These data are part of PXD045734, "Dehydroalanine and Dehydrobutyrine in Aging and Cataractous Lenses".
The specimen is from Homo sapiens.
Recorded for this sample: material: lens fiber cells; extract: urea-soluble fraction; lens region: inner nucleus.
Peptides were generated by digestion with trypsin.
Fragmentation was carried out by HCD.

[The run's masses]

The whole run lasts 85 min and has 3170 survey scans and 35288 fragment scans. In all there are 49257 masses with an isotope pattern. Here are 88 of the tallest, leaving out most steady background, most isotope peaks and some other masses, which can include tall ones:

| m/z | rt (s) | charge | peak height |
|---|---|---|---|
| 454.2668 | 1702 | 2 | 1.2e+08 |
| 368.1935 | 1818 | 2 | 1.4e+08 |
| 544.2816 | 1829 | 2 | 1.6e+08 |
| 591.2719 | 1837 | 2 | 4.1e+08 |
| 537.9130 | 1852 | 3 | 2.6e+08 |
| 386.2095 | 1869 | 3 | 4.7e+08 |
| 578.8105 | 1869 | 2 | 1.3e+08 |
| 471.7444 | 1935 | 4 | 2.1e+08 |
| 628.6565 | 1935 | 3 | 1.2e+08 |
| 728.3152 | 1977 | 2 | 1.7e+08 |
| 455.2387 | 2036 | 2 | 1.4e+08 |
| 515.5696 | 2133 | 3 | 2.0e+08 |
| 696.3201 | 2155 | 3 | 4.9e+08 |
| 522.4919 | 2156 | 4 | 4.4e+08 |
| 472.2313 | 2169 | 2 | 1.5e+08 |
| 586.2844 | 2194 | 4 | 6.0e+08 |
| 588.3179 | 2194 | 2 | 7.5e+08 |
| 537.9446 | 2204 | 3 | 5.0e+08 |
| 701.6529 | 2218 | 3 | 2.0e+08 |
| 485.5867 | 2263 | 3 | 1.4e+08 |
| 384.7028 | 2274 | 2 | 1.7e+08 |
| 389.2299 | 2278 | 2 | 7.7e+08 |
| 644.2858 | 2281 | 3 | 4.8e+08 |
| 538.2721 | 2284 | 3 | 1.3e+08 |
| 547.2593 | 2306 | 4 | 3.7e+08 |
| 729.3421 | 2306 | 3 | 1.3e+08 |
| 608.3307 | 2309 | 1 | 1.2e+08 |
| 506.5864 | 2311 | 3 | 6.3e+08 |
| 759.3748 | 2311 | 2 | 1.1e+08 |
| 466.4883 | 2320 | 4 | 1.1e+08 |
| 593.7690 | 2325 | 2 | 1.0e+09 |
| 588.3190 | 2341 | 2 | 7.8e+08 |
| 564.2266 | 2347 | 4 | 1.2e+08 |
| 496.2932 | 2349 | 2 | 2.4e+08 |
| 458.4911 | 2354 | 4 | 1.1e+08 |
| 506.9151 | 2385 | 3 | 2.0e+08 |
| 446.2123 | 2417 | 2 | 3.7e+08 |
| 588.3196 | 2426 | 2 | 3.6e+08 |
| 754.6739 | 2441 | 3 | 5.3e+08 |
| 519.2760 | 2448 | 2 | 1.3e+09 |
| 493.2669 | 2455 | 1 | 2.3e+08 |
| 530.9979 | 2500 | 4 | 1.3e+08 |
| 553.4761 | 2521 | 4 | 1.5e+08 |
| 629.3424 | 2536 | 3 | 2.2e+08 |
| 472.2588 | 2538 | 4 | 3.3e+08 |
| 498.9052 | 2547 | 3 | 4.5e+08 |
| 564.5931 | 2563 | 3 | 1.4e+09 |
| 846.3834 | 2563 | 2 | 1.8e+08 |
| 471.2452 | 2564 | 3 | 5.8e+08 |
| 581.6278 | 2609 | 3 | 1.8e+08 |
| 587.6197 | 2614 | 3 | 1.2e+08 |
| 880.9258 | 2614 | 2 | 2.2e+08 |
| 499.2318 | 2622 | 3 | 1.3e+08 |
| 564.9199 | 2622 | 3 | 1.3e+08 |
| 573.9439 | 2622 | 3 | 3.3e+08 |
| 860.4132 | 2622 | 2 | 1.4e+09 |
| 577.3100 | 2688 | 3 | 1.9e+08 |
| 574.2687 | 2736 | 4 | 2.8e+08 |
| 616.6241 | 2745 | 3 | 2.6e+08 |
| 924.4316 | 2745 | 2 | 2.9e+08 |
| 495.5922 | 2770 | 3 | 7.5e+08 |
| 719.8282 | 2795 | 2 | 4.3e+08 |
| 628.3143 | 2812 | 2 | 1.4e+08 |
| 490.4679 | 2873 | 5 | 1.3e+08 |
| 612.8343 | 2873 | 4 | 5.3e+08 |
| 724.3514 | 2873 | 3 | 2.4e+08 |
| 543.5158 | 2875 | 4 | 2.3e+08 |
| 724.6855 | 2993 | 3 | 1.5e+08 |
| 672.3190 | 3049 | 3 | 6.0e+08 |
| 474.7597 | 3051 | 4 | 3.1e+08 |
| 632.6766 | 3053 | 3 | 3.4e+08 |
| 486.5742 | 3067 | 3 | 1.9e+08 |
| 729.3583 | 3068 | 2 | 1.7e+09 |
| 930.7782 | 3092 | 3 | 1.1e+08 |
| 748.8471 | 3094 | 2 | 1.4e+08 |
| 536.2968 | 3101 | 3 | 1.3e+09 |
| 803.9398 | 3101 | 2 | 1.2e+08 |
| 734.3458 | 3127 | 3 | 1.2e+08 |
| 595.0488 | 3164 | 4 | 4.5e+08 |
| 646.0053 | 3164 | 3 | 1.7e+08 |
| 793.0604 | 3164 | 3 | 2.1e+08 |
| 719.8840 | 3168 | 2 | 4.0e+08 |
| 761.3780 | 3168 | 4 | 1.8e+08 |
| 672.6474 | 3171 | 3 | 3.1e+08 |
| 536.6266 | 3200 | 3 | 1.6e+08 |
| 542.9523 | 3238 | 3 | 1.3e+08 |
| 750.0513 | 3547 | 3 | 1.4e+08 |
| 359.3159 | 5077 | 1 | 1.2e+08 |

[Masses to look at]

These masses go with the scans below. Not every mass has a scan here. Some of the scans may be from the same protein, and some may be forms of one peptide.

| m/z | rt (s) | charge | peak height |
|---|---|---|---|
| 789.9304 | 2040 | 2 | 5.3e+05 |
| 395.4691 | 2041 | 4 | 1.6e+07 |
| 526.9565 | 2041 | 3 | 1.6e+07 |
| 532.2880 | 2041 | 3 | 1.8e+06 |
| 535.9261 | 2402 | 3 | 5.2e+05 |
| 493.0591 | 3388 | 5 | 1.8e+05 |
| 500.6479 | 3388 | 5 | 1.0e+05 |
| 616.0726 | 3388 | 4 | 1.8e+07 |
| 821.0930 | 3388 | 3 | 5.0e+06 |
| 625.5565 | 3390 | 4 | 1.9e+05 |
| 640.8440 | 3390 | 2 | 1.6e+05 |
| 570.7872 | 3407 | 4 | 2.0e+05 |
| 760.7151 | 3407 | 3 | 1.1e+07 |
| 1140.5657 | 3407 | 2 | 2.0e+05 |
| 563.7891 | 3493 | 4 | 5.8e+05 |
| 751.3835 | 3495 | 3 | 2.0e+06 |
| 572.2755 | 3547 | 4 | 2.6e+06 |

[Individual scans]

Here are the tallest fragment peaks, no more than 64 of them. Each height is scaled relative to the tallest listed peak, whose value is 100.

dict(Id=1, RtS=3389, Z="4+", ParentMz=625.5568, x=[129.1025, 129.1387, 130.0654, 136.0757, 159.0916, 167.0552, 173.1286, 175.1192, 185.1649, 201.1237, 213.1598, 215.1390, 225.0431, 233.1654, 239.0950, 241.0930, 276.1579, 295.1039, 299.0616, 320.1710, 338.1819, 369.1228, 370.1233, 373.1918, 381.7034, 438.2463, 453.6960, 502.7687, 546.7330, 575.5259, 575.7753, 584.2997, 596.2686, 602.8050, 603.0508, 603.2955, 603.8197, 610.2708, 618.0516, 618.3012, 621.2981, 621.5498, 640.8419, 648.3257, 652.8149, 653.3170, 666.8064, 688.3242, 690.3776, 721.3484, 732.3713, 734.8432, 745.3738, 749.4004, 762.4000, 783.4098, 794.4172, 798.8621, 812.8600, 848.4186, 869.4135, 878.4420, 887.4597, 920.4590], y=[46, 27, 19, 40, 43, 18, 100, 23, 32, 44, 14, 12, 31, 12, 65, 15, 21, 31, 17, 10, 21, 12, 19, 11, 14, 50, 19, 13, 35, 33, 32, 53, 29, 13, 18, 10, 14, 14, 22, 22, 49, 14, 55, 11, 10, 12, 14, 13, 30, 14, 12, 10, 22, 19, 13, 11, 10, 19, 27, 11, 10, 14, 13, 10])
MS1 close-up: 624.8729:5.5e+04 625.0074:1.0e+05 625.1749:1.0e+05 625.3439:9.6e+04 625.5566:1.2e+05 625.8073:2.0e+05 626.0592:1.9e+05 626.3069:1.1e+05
Peptide call: SLHVLEGC[Carbamidomethyl]WVLYELPNYRGR, carrying a calcium ion in place of two protons (+37.947 Da) at an undetermined site
Posterior probability: 90%
Protein: Gamma-crystallin C (CRYGC, P07315)
Annotation: 175.1192: y1; 276.1579: y4^2; 762.4000: y6; 381.7034: y6^2; 438.2463: y7^2; 502.7687: y8^2; 584.2997: y9^2; 640.8419: y10^2; 690.3776: y11^2; 783.4098: y12^2; 688.3242: y16^3; 721.3484: y17^3; 575.5259: y18^4; 201.1237: b2; 338.1819: b3; 610.2708: b10^2; 666.8064: b11^2; 812.8600: b13^2; 869.4135: b14^2; 648.3257: y5-17; 745.3738: y6-17; 373.1918: y6-17^2; 320.1710: b3-18; 173.1286: a2; 621.2981: prec-17^4; 185.1649: int. VL-28; 213.1598: int. VL; 136.0757: imm Y; 159.0916: imm W; 575.7753: y18^4 iso1; 621.5498: prec-17^4 iso1

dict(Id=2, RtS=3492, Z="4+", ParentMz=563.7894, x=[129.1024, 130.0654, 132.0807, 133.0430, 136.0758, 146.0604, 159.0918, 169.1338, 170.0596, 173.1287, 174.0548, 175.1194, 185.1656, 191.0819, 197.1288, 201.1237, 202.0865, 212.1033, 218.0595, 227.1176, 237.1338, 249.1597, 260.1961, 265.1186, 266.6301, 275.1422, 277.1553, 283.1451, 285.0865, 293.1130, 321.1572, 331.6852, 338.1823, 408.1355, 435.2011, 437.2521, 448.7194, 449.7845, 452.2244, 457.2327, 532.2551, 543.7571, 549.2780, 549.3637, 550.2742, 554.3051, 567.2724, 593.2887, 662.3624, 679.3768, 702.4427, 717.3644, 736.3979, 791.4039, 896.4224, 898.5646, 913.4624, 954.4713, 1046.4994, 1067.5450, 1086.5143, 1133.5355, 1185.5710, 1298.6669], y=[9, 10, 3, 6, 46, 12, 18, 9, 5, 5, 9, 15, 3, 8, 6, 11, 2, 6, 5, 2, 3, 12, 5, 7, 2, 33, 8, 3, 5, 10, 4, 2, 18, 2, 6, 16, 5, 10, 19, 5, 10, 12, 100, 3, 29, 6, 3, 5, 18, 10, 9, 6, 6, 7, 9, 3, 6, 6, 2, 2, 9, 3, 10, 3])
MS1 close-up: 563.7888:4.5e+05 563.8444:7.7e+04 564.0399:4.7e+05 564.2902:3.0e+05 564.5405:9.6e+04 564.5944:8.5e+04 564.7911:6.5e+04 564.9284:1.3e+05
Against scan 1, this peptide measures about 247.07 Da lighter. The peaks in common include scan 1's b2, b3 and y1.
Peptide call: SLHVLEGC[Carbamidomethyl]W[Trp->Kynurenin]VLYELPNYR
Posterior probability: 90%
Protein: Gamma-crystallin C (CRYGC, P07315)
Annotation: 175.1194: y1; 452.2244: y3; 549.2780: y4; 275.1422: y4^2; 662.3624: y5; 331.6852: y5^2; 791.4039: y6; 954.4713: y7; 1067.5450: y8; 201.1237: b2; 338.1823: b3; 437.2521: b4; 679.3768: b6; 736.3979: b7; 896.4224: b8; 448.7194: b8^2; 1086.5143: b9; 543.7571: b9^2; 1185.5710: b10; 593.2887: b10^2; 1298.6669: b11; 321.1572: y2-17; 435.2011: y3-17; 532.2551: y4-17; 266.6301: y4-17^2; 173.1287: a2; 212.1033: int. PN; 218.0595: int. GC[Carbamidomethyl]; 237.1338: int. HV; 249.1597: int. LY-28; 265.1186: int. YE-28; 277.1553: int. LY; 293.1130: int. YE; 408.1355: int. GC[Carbamidomethyl]W[Trp->Kynurenin]; 133.0430: imm C(cam); 136.0758: imm Y; 159.0918: imm W

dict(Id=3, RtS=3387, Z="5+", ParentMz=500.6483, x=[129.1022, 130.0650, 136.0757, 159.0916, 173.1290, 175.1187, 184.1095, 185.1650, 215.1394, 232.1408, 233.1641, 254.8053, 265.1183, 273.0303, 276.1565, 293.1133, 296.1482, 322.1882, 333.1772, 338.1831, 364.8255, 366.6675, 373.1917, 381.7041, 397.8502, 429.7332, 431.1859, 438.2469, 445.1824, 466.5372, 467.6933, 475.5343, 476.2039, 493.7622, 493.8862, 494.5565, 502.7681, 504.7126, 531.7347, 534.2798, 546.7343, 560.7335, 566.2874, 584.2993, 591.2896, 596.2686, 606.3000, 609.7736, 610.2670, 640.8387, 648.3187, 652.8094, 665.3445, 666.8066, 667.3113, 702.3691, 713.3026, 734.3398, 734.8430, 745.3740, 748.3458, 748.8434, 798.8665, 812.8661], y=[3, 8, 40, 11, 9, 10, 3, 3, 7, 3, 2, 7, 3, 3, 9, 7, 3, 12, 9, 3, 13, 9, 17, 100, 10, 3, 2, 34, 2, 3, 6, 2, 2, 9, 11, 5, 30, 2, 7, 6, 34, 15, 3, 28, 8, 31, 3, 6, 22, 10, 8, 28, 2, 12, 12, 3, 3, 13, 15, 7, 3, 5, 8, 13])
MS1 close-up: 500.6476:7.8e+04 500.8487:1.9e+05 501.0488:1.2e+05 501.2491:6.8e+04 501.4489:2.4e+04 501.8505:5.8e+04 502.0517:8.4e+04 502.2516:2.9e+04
Same neutral mass as scan 1, at another charge and at about the same time. A modification may sit on another residue here, which would move the fragments between the two sites. Recurring here: that scan's b13^2, y1, y4^2, y6^2, y7^2, y8^2, y9^2 and y10^2.
Peptide call: SLHVLEGC[Carbamidomethyl]WVLYELPNYRGR and a potassium ion in place of a proton (+37.956 Da), position not fixed by the fragments
Posterior probability: 90%
Protein: Gamma-crystallin C (CRYGC, P07315)
Annotation: 175.1187: y1; 232.1408: y2; 276.1565: y4^2; 665.3445: y5; 333.1772: y5^2; 381.7041: y6^2; 254.8053: y6^3; 438.2469: y7^2; 502.7681: y8^2; 584.2993: y9^2; 640.8387: y10^2; 338.1831: b3; 467.6933: b8^2; 560.7335: b9^2; 610.2670: b10^2; 666.8066: b11^2; 748.3458: b12^2; 812.8661: b13^2; 534.2798: y4-17; 648.3187: y5-17; 745.3740: y6-17; 373.1917: y6-17^2; 429.7332: y7-17^2; 493.7622: y8-18^2; 173.1290: a2; 265.1183: int. YE-28; 293.1133: int. YE; 136.0757: imm Y; 159.0916: imm W; 667.3113: b11^2 iso1; 748.8434: b12^2 iso1

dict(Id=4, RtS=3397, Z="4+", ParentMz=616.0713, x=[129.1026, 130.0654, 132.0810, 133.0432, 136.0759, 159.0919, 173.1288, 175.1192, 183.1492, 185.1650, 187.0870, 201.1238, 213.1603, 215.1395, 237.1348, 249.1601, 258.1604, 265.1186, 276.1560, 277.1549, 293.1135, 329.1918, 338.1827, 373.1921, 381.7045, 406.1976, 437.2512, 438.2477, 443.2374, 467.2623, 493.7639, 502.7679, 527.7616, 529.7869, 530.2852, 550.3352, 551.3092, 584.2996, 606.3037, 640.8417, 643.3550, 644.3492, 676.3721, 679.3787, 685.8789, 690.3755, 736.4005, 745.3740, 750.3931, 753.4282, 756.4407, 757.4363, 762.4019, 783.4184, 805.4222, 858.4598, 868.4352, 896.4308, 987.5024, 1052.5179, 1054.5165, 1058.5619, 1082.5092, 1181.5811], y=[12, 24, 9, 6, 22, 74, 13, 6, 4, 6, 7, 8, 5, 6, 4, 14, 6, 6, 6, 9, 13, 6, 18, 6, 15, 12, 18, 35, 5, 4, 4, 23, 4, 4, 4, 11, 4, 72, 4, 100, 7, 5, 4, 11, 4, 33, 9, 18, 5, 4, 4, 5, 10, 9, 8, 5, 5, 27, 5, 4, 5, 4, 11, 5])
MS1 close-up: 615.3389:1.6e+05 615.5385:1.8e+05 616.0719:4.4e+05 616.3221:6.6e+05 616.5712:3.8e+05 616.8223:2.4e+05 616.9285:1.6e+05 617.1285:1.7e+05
Compared with scan 1, the neutral mass is about 37.94 Da lighter. Shared peaks include that scan's y6, y6^2, y7^2, y8^2, y9^2, y10^2, y11^2 and y12^2.
Peptide call: SLHVLEGC[Carbamidomethyl]WVLYELPNYRGR
Posterior probability: 99%
Protein: Gamma-crystallin C (CRYGC, P07315)
Annotation: 175.1192: y1; 551.3092: y4; 276.1560: y4^2; 762.4019: y6; 381.7045: y6^2; 438.2477: y7^2; 502.7679: y8^2; 584.2996: y9^2; 640.8417: y10^2; 690.3755: y11^2; 783.4184: y12^2; 201.1238: b2; 338.1827: b3; 437.2512: b4; 550.3352: b5; 679.3787: b6; 736.4005: b7; 896.4308: b8; 1082.5092: b9; 1181.5811: b10; 745.3740: y6-17; 373.1921: y6-17^2; 858.4598: y7-17; 987.5024: y8-17; 493.7639: y8-18^2; 173.1288: a2; 868.4352: a8; 1054.5165: a9; 185.1650: int. VL-28; 213.1603: int. VL; 237.1348: int. HV; 249.1601: int. LY-28; 265.1186: int. YE-28; 277.1549: int. LY; 293.1135: int. YE; 406.1976: int. LYE; 133.0432: imm C(cam); 136.0759: imm Y; 159.0919: imm W

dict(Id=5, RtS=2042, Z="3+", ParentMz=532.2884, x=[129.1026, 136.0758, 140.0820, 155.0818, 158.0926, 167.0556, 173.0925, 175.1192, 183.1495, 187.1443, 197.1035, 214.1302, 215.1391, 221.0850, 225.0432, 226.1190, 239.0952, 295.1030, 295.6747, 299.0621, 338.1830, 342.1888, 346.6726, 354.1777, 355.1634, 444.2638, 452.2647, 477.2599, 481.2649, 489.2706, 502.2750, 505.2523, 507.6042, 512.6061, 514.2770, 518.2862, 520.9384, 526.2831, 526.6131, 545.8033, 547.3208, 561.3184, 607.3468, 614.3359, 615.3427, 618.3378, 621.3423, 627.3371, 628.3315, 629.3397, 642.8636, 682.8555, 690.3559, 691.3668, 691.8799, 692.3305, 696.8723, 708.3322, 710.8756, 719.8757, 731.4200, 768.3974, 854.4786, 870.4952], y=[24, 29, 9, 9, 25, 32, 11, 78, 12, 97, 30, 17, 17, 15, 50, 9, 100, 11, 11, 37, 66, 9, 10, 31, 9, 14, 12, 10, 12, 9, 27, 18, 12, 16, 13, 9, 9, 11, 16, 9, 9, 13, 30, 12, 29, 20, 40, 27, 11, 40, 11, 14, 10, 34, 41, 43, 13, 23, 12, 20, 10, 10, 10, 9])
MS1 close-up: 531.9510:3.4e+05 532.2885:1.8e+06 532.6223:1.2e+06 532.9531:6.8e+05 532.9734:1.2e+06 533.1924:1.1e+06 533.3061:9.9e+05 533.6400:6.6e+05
Peptide call: GRQYLLRP[Oxidation]QEYR
Posterior probability: 70%
Protein: Gamma-crystallin C (CRYGC, P07315), if the peptide is right
Annotation: 175.1192: y1; 338.1830: y2; 708.3322: y5; 545.8033: y8^2; 627.3371: y9^2; 691.3668: y10^2; 214.1302: b2; 342.1888: b3; 505.2523: b4; 618.3378: b5; 731.4200: b6; 444.2638: b7^2; 629.3397: b10^2; 710.8756: b11^2; 158.0926: y1-17; 682.8555: y10-17^2; 197.1035: b2-17; 870.4952: b7-17; 477.2599: a4; 526.2831: prec-18^3; 526.6131: prec-17^3; 561.3184: int. RQYL; 136.0758: imm Y

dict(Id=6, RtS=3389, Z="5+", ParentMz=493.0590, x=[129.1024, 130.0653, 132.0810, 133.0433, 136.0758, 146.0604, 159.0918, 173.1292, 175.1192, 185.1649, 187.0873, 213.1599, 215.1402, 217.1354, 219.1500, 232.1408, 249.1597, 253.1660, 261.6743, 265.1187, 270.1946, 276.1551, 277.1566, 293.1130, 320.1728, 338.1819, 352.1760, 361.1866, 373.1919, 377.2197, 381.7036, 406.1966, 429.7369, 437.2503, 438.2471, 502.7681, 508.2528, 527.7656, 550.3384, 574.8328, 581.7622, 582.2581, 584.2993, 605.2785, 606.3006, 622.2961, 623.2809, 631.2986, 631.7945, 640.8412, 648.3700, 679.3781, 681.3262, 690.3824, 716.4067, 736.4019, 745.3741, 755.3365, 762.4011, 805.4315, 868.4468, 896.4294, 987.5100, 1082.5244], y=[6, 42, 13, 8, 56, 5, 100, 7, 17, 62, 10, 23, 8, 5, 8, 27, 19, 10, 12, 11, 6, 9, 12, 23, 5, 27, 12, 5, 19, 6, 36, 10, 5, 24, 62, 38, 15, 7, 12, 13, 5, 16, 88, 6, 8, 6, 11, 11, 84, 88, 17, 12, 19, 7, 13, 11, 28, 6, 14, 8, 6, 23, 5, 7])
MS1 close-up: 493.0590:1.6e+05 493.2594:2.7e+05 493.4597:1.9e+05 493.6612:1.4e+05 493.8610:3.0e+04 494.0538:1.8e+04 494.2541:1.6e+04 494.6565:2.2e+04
The same neutral mass as scan 4, in a different charge state and at about the same time. Shared peaks include scan 4's y4^2, y6, y6^2, y7^2, y8^2, y9^2, y10^2 and y11^2.
Peptide call: SLHVLEGC[Carbamidomethyl]WVLYELPNYRGR
Posterior probability: 99%
Protein: Gamma-crystallin C (CRYGC, P07315)
Annotation: 175.1192: y1; 232.1408: y2; 276.1551: y4^2; 762.4011: y6; 381.7036: y6^2; 438.2471: y7^2; 502.7681: y8^2; 584.2993: y9^2; 640.8412: y10^2; 690.3824: y11^2; 338.1819: b3; 437.2503: b4; 550.3384: b5; 679.3781: b6; 736.4019: b7; 896.4294: b8; 745.3741: y6-17; 373.1919: y6-17^2; 429.7369: y7-17^2; 987.5100: y8-17; 320.1728: b3-18; 173.1292: a2; 185.1649: int. VL-28; 213.1599: int. VL; 249.1597: int. LY-28; 265.1187: int. YE-28; 277.1566: int. LY; 293.1130: int. YE; 406.1966: int. LYE; 133.0433: imm C(cam); 136.0758: imm Y; 159.0918: imm W

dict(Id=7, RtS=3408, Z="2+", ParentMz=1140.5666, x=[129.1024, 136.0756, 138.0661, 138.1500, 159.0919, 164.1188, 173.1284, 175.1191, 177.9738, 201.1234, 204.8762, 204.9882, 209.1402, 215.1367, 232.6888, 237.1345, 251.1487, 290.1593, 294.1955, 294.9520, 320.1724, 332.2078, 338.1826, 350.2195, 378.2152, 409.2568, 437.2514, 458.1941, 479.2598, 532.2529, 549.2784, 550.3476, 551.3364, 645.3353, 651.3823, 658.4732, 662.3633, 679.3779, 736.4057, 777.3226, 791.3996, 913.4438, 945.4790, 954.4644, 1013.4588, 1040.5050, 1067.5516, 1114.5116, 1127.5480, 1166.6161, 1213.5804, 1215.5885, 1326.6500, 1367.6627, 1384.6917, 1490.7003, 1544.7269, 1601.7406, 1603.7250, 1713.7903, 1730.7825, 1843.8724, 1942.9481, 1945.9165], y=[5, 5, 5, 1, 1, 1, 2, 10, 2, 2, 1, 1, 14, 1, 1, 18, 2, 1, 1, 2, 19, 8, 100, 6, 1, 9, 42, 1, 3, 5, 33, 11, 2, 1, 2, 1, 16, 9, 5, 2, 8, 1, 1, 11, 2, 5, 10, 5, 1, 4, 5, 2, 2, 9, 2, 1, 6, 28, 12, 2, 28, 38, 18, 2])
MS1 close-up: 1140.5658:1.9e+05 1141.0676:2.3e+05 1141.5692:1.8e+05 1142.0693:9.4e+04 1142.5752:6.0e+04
Against scan 2, this peptide measures about 27.99 Da heavier. Shared peaks include scan 2's b6, b7, y1, y4, y5, y6, y7 and y8. Shifted by that mass: that scan's b9 to 1114.5116, b10 to 1213.5804, b11 to 1326.6500.
Peptide call: SLHVLEGC[Carbamidomethyl]W[Dioxidation]VLYELPNYR
Posterior probability: 90%
Protein: Gamma-crystallin C (CRYGC, P07315)
Annotation: 175.1191: y1; 549.2784: y4; 662.3633: y5; 791.3996: y6; 954.4644: y7; 1067.5516: y8; 1166.6161: y9; 1384.6917: y10; 1544.7269: y11; 1601.7406: y12; 1730.7825: y13; 1843.8724: y14; 1040.5050: y16^2; 201.1234: b2; 338.1826: b3; 437.2514: b4; 679.3779: b6; 736.4057: b7; 1114.5116: b9; 1213.5804: b10; 1326.6500: b11; 1942.9481: b16; 532.2529: y4-17; 645.3353: y5-17; 1367.6627: y10-17; 913.4438: y14-18^2; 320.1724: b3-18; 173.1284: a2; 409.2568: a4; 651.3823: a6; 209.1402: int. HV-28; 237.1345: int. HV; 251.1487: int. LH; 350.2195: int. LHV; 479.2598: int. HVLE; 136.0756: imm Y; 159.0919: imm W

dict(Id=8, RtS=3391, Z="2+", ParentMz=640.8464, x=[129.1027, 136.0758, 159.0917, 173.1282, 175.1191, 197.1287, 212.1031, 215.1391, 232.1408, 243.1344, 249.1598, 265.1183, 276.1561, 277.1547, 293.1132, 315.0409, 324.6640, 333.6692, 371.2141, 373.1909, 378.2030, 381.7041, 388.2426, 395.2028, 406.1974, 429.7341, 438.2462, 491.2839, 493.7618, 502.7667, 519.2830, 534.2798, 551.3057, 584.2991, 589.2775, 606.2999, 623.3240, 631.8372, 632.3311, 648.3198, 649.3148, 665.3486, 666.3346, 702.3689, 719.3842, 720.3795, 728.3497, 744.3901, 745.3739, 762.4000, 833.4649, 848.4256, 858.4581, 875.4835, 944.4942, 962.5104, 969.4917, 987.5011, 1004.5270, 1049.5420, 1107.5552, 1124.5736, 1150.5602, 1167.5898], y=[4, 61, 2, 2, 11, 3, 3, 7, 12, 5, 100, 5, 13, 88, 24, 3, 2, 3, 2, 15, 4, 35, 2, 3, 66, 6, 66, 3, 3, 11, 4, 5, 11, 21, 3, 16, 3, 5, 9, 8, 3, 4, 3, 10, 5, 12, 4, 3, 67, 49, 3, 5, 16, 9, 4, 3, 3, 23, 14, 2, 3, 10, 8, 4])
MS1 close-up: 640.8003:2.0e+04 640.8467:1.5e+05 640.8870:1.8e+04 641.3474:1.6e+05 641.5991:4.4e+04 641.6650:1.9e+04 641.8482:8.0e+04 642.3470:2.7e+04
Relative to scan 4, this peptide measures about 1180.58 Da lighter. Recurring here: scan 4's y1, y4, y6, y6^2, y7^2, y8^2 and y9^2.
Peptide call: LYELPNYRGR
Posterior probability: 99%
Protein: Gamma-crystallin C (CRYGC, P07315)
Annotation: 175.1191: y1; 232.1408: y2; 388.2426: y3; 551.3057: y4; 665.3486: y5; 762.4000: y6; 381.7041: y6^2; 875.4835: y7; 438.2462: y7^2; 1004.5270: y8; 502.7667: y8^2; 1167.5898: y9; 584.2991: y9^2; 277.1547: b2; 406.1974: b3; 519.2830: b4; 1049.5420: b8; 371.2141: y3-17; 534.2798: y4-17; 648.3198: y5-17; 324.6640: y5-17^2; 745.3739: y6-17; 373.1909: y6-17^2; 858.4581: y7-17; 429.7341: y7-17^2; 987.5011: y8-17; 493.7618: y8-18^2; 1150.5602: y9-17; 249.1598: a2; 378.2030: a3; 491.2839: a4; 631.8372: prec-18^2; 632.3311: prec-17^2; 212.1031: int. PN; 215.1391: int. EL-28; 243.1344: int. EL; 265.1183: int. YE-28; 293.1132: int. YE; 136.0758: imm Y

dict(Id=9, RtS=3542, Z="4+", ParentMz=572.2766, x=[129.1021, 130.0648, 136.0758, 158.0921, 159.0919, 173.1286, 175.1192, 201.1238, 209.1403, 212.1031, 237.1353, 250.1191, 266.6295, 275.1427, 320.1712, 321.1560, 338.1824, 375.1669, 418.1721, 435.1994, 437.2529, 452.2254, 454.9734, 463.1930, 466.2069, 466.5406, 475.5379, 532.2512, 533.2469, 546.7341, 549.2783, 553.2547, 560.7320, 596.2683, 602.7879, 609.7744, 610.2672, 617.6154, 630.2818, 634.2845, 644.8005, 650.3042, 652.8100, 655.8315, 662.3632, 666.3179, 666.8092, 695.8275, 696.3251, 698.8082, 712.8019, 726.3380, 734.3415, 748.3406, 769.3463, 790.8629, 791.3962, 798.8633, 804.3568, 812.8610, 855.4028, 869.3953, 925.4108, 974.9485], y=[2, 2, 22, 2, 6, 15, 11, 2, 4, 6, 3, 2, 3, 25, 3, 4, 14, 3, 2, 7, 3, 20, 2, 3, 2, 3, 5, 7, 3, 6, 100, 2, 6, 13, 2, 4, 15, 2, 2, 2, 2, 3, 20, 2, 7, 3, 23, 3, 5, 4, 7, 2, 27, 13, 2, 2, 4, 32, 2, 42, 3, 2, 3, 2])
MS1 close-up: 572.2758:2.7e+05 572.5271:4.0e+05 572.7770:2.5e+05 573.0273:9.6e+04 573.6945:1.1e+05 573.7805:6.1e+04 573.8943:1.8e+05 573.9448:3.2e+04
Peptide call: none found

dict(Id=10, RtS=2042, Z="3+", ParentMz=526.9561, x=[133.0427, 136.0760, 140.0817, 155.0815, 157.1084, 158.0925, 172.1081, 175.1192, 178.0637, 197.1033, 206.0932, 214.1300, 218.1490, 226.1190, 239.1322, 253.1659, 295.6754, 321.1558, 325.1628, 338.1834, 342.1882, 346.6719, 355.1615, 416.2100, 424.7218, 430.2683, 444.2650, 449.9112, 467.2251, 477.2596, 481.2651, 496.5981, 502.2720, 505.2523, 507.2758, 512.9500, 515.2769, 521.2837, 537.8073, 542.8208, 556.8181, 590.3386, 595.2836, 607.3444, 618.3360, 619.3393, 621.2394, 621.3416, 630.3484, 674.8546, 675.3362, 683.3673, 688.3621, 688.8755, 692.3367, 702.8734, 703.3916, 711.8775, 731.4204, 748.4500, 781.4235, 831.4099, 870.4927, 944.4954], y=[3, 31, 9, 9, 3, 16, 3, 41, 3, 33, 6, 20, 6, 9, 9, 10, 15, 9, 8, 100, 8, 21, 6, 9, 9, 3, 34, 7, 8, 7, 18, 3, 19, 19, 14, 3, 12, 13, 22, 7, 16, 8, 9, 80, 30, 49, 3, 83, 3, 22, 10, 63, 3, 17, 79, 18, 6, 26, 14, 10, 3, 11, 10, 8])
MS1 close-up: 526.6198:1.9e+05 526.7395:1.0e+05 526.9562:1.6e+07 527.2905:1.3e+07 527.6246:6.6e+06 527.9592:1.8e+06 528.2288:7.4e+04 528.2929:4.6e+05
Peptide call: GRQYLLRPQEYR
Posterior probability: 99%
Protein: Gamma-crystallin C (CRYGC, P07315)
Annotation: 175.1192: y1; 338.1834: y2; 467.2251: y3; 595.2836: y4; 692.3367: y5; 346.6719: y5^2; 424.7218: y6^2; 481.2651: y7^2; 537.8073: y8^2; 619.3393: y9^2; 683.3673: y10^2; 214.1300: b2; 342.1882: b3; 505.2523: b4; 618.3360: b5; 731.4204: b6; 444.2650: b7^2; 556.8181: b9^2; 621.3416: b10^2; 702.8734: b11^2; 157.1084: y1-18; 158.0925: y1-17; 321.1558: y2-17; 831.4099: y6-17; 416.2100: y6-17^2; 944.4954: y7-17; 674.8546: y10-17^2; 197.1033: b2-17; 325.1628: b3-17; 870.4927: b7-17; 477.2596: a4; 590.3386: a5; 521.2837: prec-17^3; 226.1190: int. PQ; 355.1615: int. PQE; 136.0760: imm Y

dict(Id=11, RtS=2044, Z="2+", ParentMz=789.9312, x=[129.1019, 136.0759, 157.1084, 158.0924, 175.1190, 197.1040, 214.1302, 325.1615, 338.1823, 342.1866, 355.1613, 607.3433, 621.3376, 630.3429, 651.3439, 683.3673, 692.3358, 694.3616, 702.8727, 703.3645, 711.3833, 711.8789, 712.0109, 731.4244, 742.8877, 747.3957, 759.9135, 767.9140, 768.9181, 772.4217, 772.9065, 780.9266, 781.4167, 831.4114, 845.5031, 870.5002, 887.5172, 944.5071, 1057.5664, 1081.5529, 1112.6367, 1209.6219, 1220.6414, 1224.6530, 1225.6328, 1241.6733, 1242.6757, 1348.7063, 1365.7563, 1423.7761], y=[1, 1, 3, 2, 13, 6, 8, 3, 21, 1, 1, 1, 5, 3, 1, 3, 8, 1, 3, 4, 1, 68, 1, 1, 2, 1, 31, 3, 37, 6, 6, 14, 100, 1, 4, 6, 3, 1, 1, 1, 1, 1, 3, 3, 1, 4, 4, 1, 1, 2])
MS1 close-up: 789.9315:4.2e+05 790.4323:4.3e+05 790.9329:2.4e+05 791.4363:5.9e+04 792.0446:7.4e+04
Same neutral mass as scan 10, at another charge and at about the same time. Recurring here: scan 10's b3, b6, b10^2, b11^2, y1, y2, y5 and y10^2.
Peptide call: GRQYLLRPQEYR
Posterior probability: 99%
Protein: Gamma-crystallin C (CRYGC, P07315)
Annotation: 175.1190: y1; 338.1823: y2; 692.3358: y5; 683.3673: y10^2; 214.1302: b2; 342.1866: b3; 731.4244: b6; 887.5172: b7; 1112.6367: b9; 1241.6733: b10; 621.3376: b10^2; 702.8727: b11^2; 157.1084: y1-18; 158.0924: y1-17; 831.4114: y6-17; 1220.6414: y9-17; 1348.7063: y10-17; 197.1040: b2-17; 325.1615: b3-17; 870.5002: b7-17; 1224.6530: b10-17; 694.3616: b11-17^2; 780.9266: prec-18^2; 781.4167: prec-17^2; 355.1613: int. PQE; 136.0759: imm Y; 1242.6757: b10 iso1

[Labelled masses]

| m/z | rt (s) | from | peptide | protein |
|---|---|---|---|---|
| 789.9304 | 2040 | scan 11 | GRQYLLRPQEYR | CRYGC |
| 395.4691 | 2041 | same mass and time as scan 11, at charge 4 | GRQYLLRPQEYR | CRYGC |
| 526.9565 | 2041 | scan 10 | GRQYLLRPQEYR | CRYGC |
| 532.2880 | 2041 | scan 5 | GRQYLLRP[Oxidation]QEYR (uncertain) | CRYGC, if the peptide is right |
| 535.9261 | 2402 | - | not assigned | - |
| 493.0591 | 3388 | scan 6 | SLHVLEGC[Carbamidomethyl]WVLYELPNYRGR | CRYGC |
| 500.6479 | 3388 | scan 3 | SLHVLEGC[Carbamidomethyl]WVLYELPNYRGR, carrying a potassium ion in place of a proton (+37.956 Da) at an undetermined site | CRYGC |
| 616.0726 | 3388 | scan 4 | SLHVLEGC[Carbamidomethyl]WVLYELPNYRGR | CRYGC |
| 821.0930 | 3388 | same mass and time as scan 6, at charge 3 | SLHVLEGC[Carbamidomethyl]WVLYELPNYRGR | CRYGC |
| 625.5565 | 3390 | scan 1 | SLHVLEGC[Carbamidomethyl]WVLYELPNYRGR + a calcium ion in place of two protons (+37.947 Da) (site open) | CRYGC |
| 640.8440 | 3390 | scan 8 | LYELPNYRGR | CRYGC |
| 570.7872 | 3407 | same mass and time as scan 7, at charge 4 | SLHVLEGC[Carbamidomethyl]W[Dioxidation]VLYELPNYR | CRYGC |
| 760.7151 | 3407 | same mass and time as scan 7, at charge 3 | SLHVLEGC[Carbamidomethyl]W[Dioxidation]VLYELPNYR | CRYGC |
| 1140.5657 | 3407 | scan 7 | SLHVLEGC[Carbamidomethyl]W[Dioxidation]VLYELPNYR | CRYGC |
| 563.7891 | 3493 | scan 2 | SLHVLEGC[Carbamidomethyl]W[Trp->Kynurenin]VLYELPNYR | CRYGC |
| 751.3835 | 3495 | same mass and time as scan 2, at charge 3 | SLHVLEGC[Carbamidomethyl]W[Trp->Kynurenin]VLYELPNYR | CRYGC |
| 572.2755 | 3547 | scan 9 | not assigned | - |

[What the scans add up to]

- Scans 1, 2, 3, 4, 6, 7, 8, 10 and 11: 4 peptides of Gamma-crystallin C (CRYGC, P07315). These scans cover residues 123-152 of its 174 residues. Scan 5 may belong here too.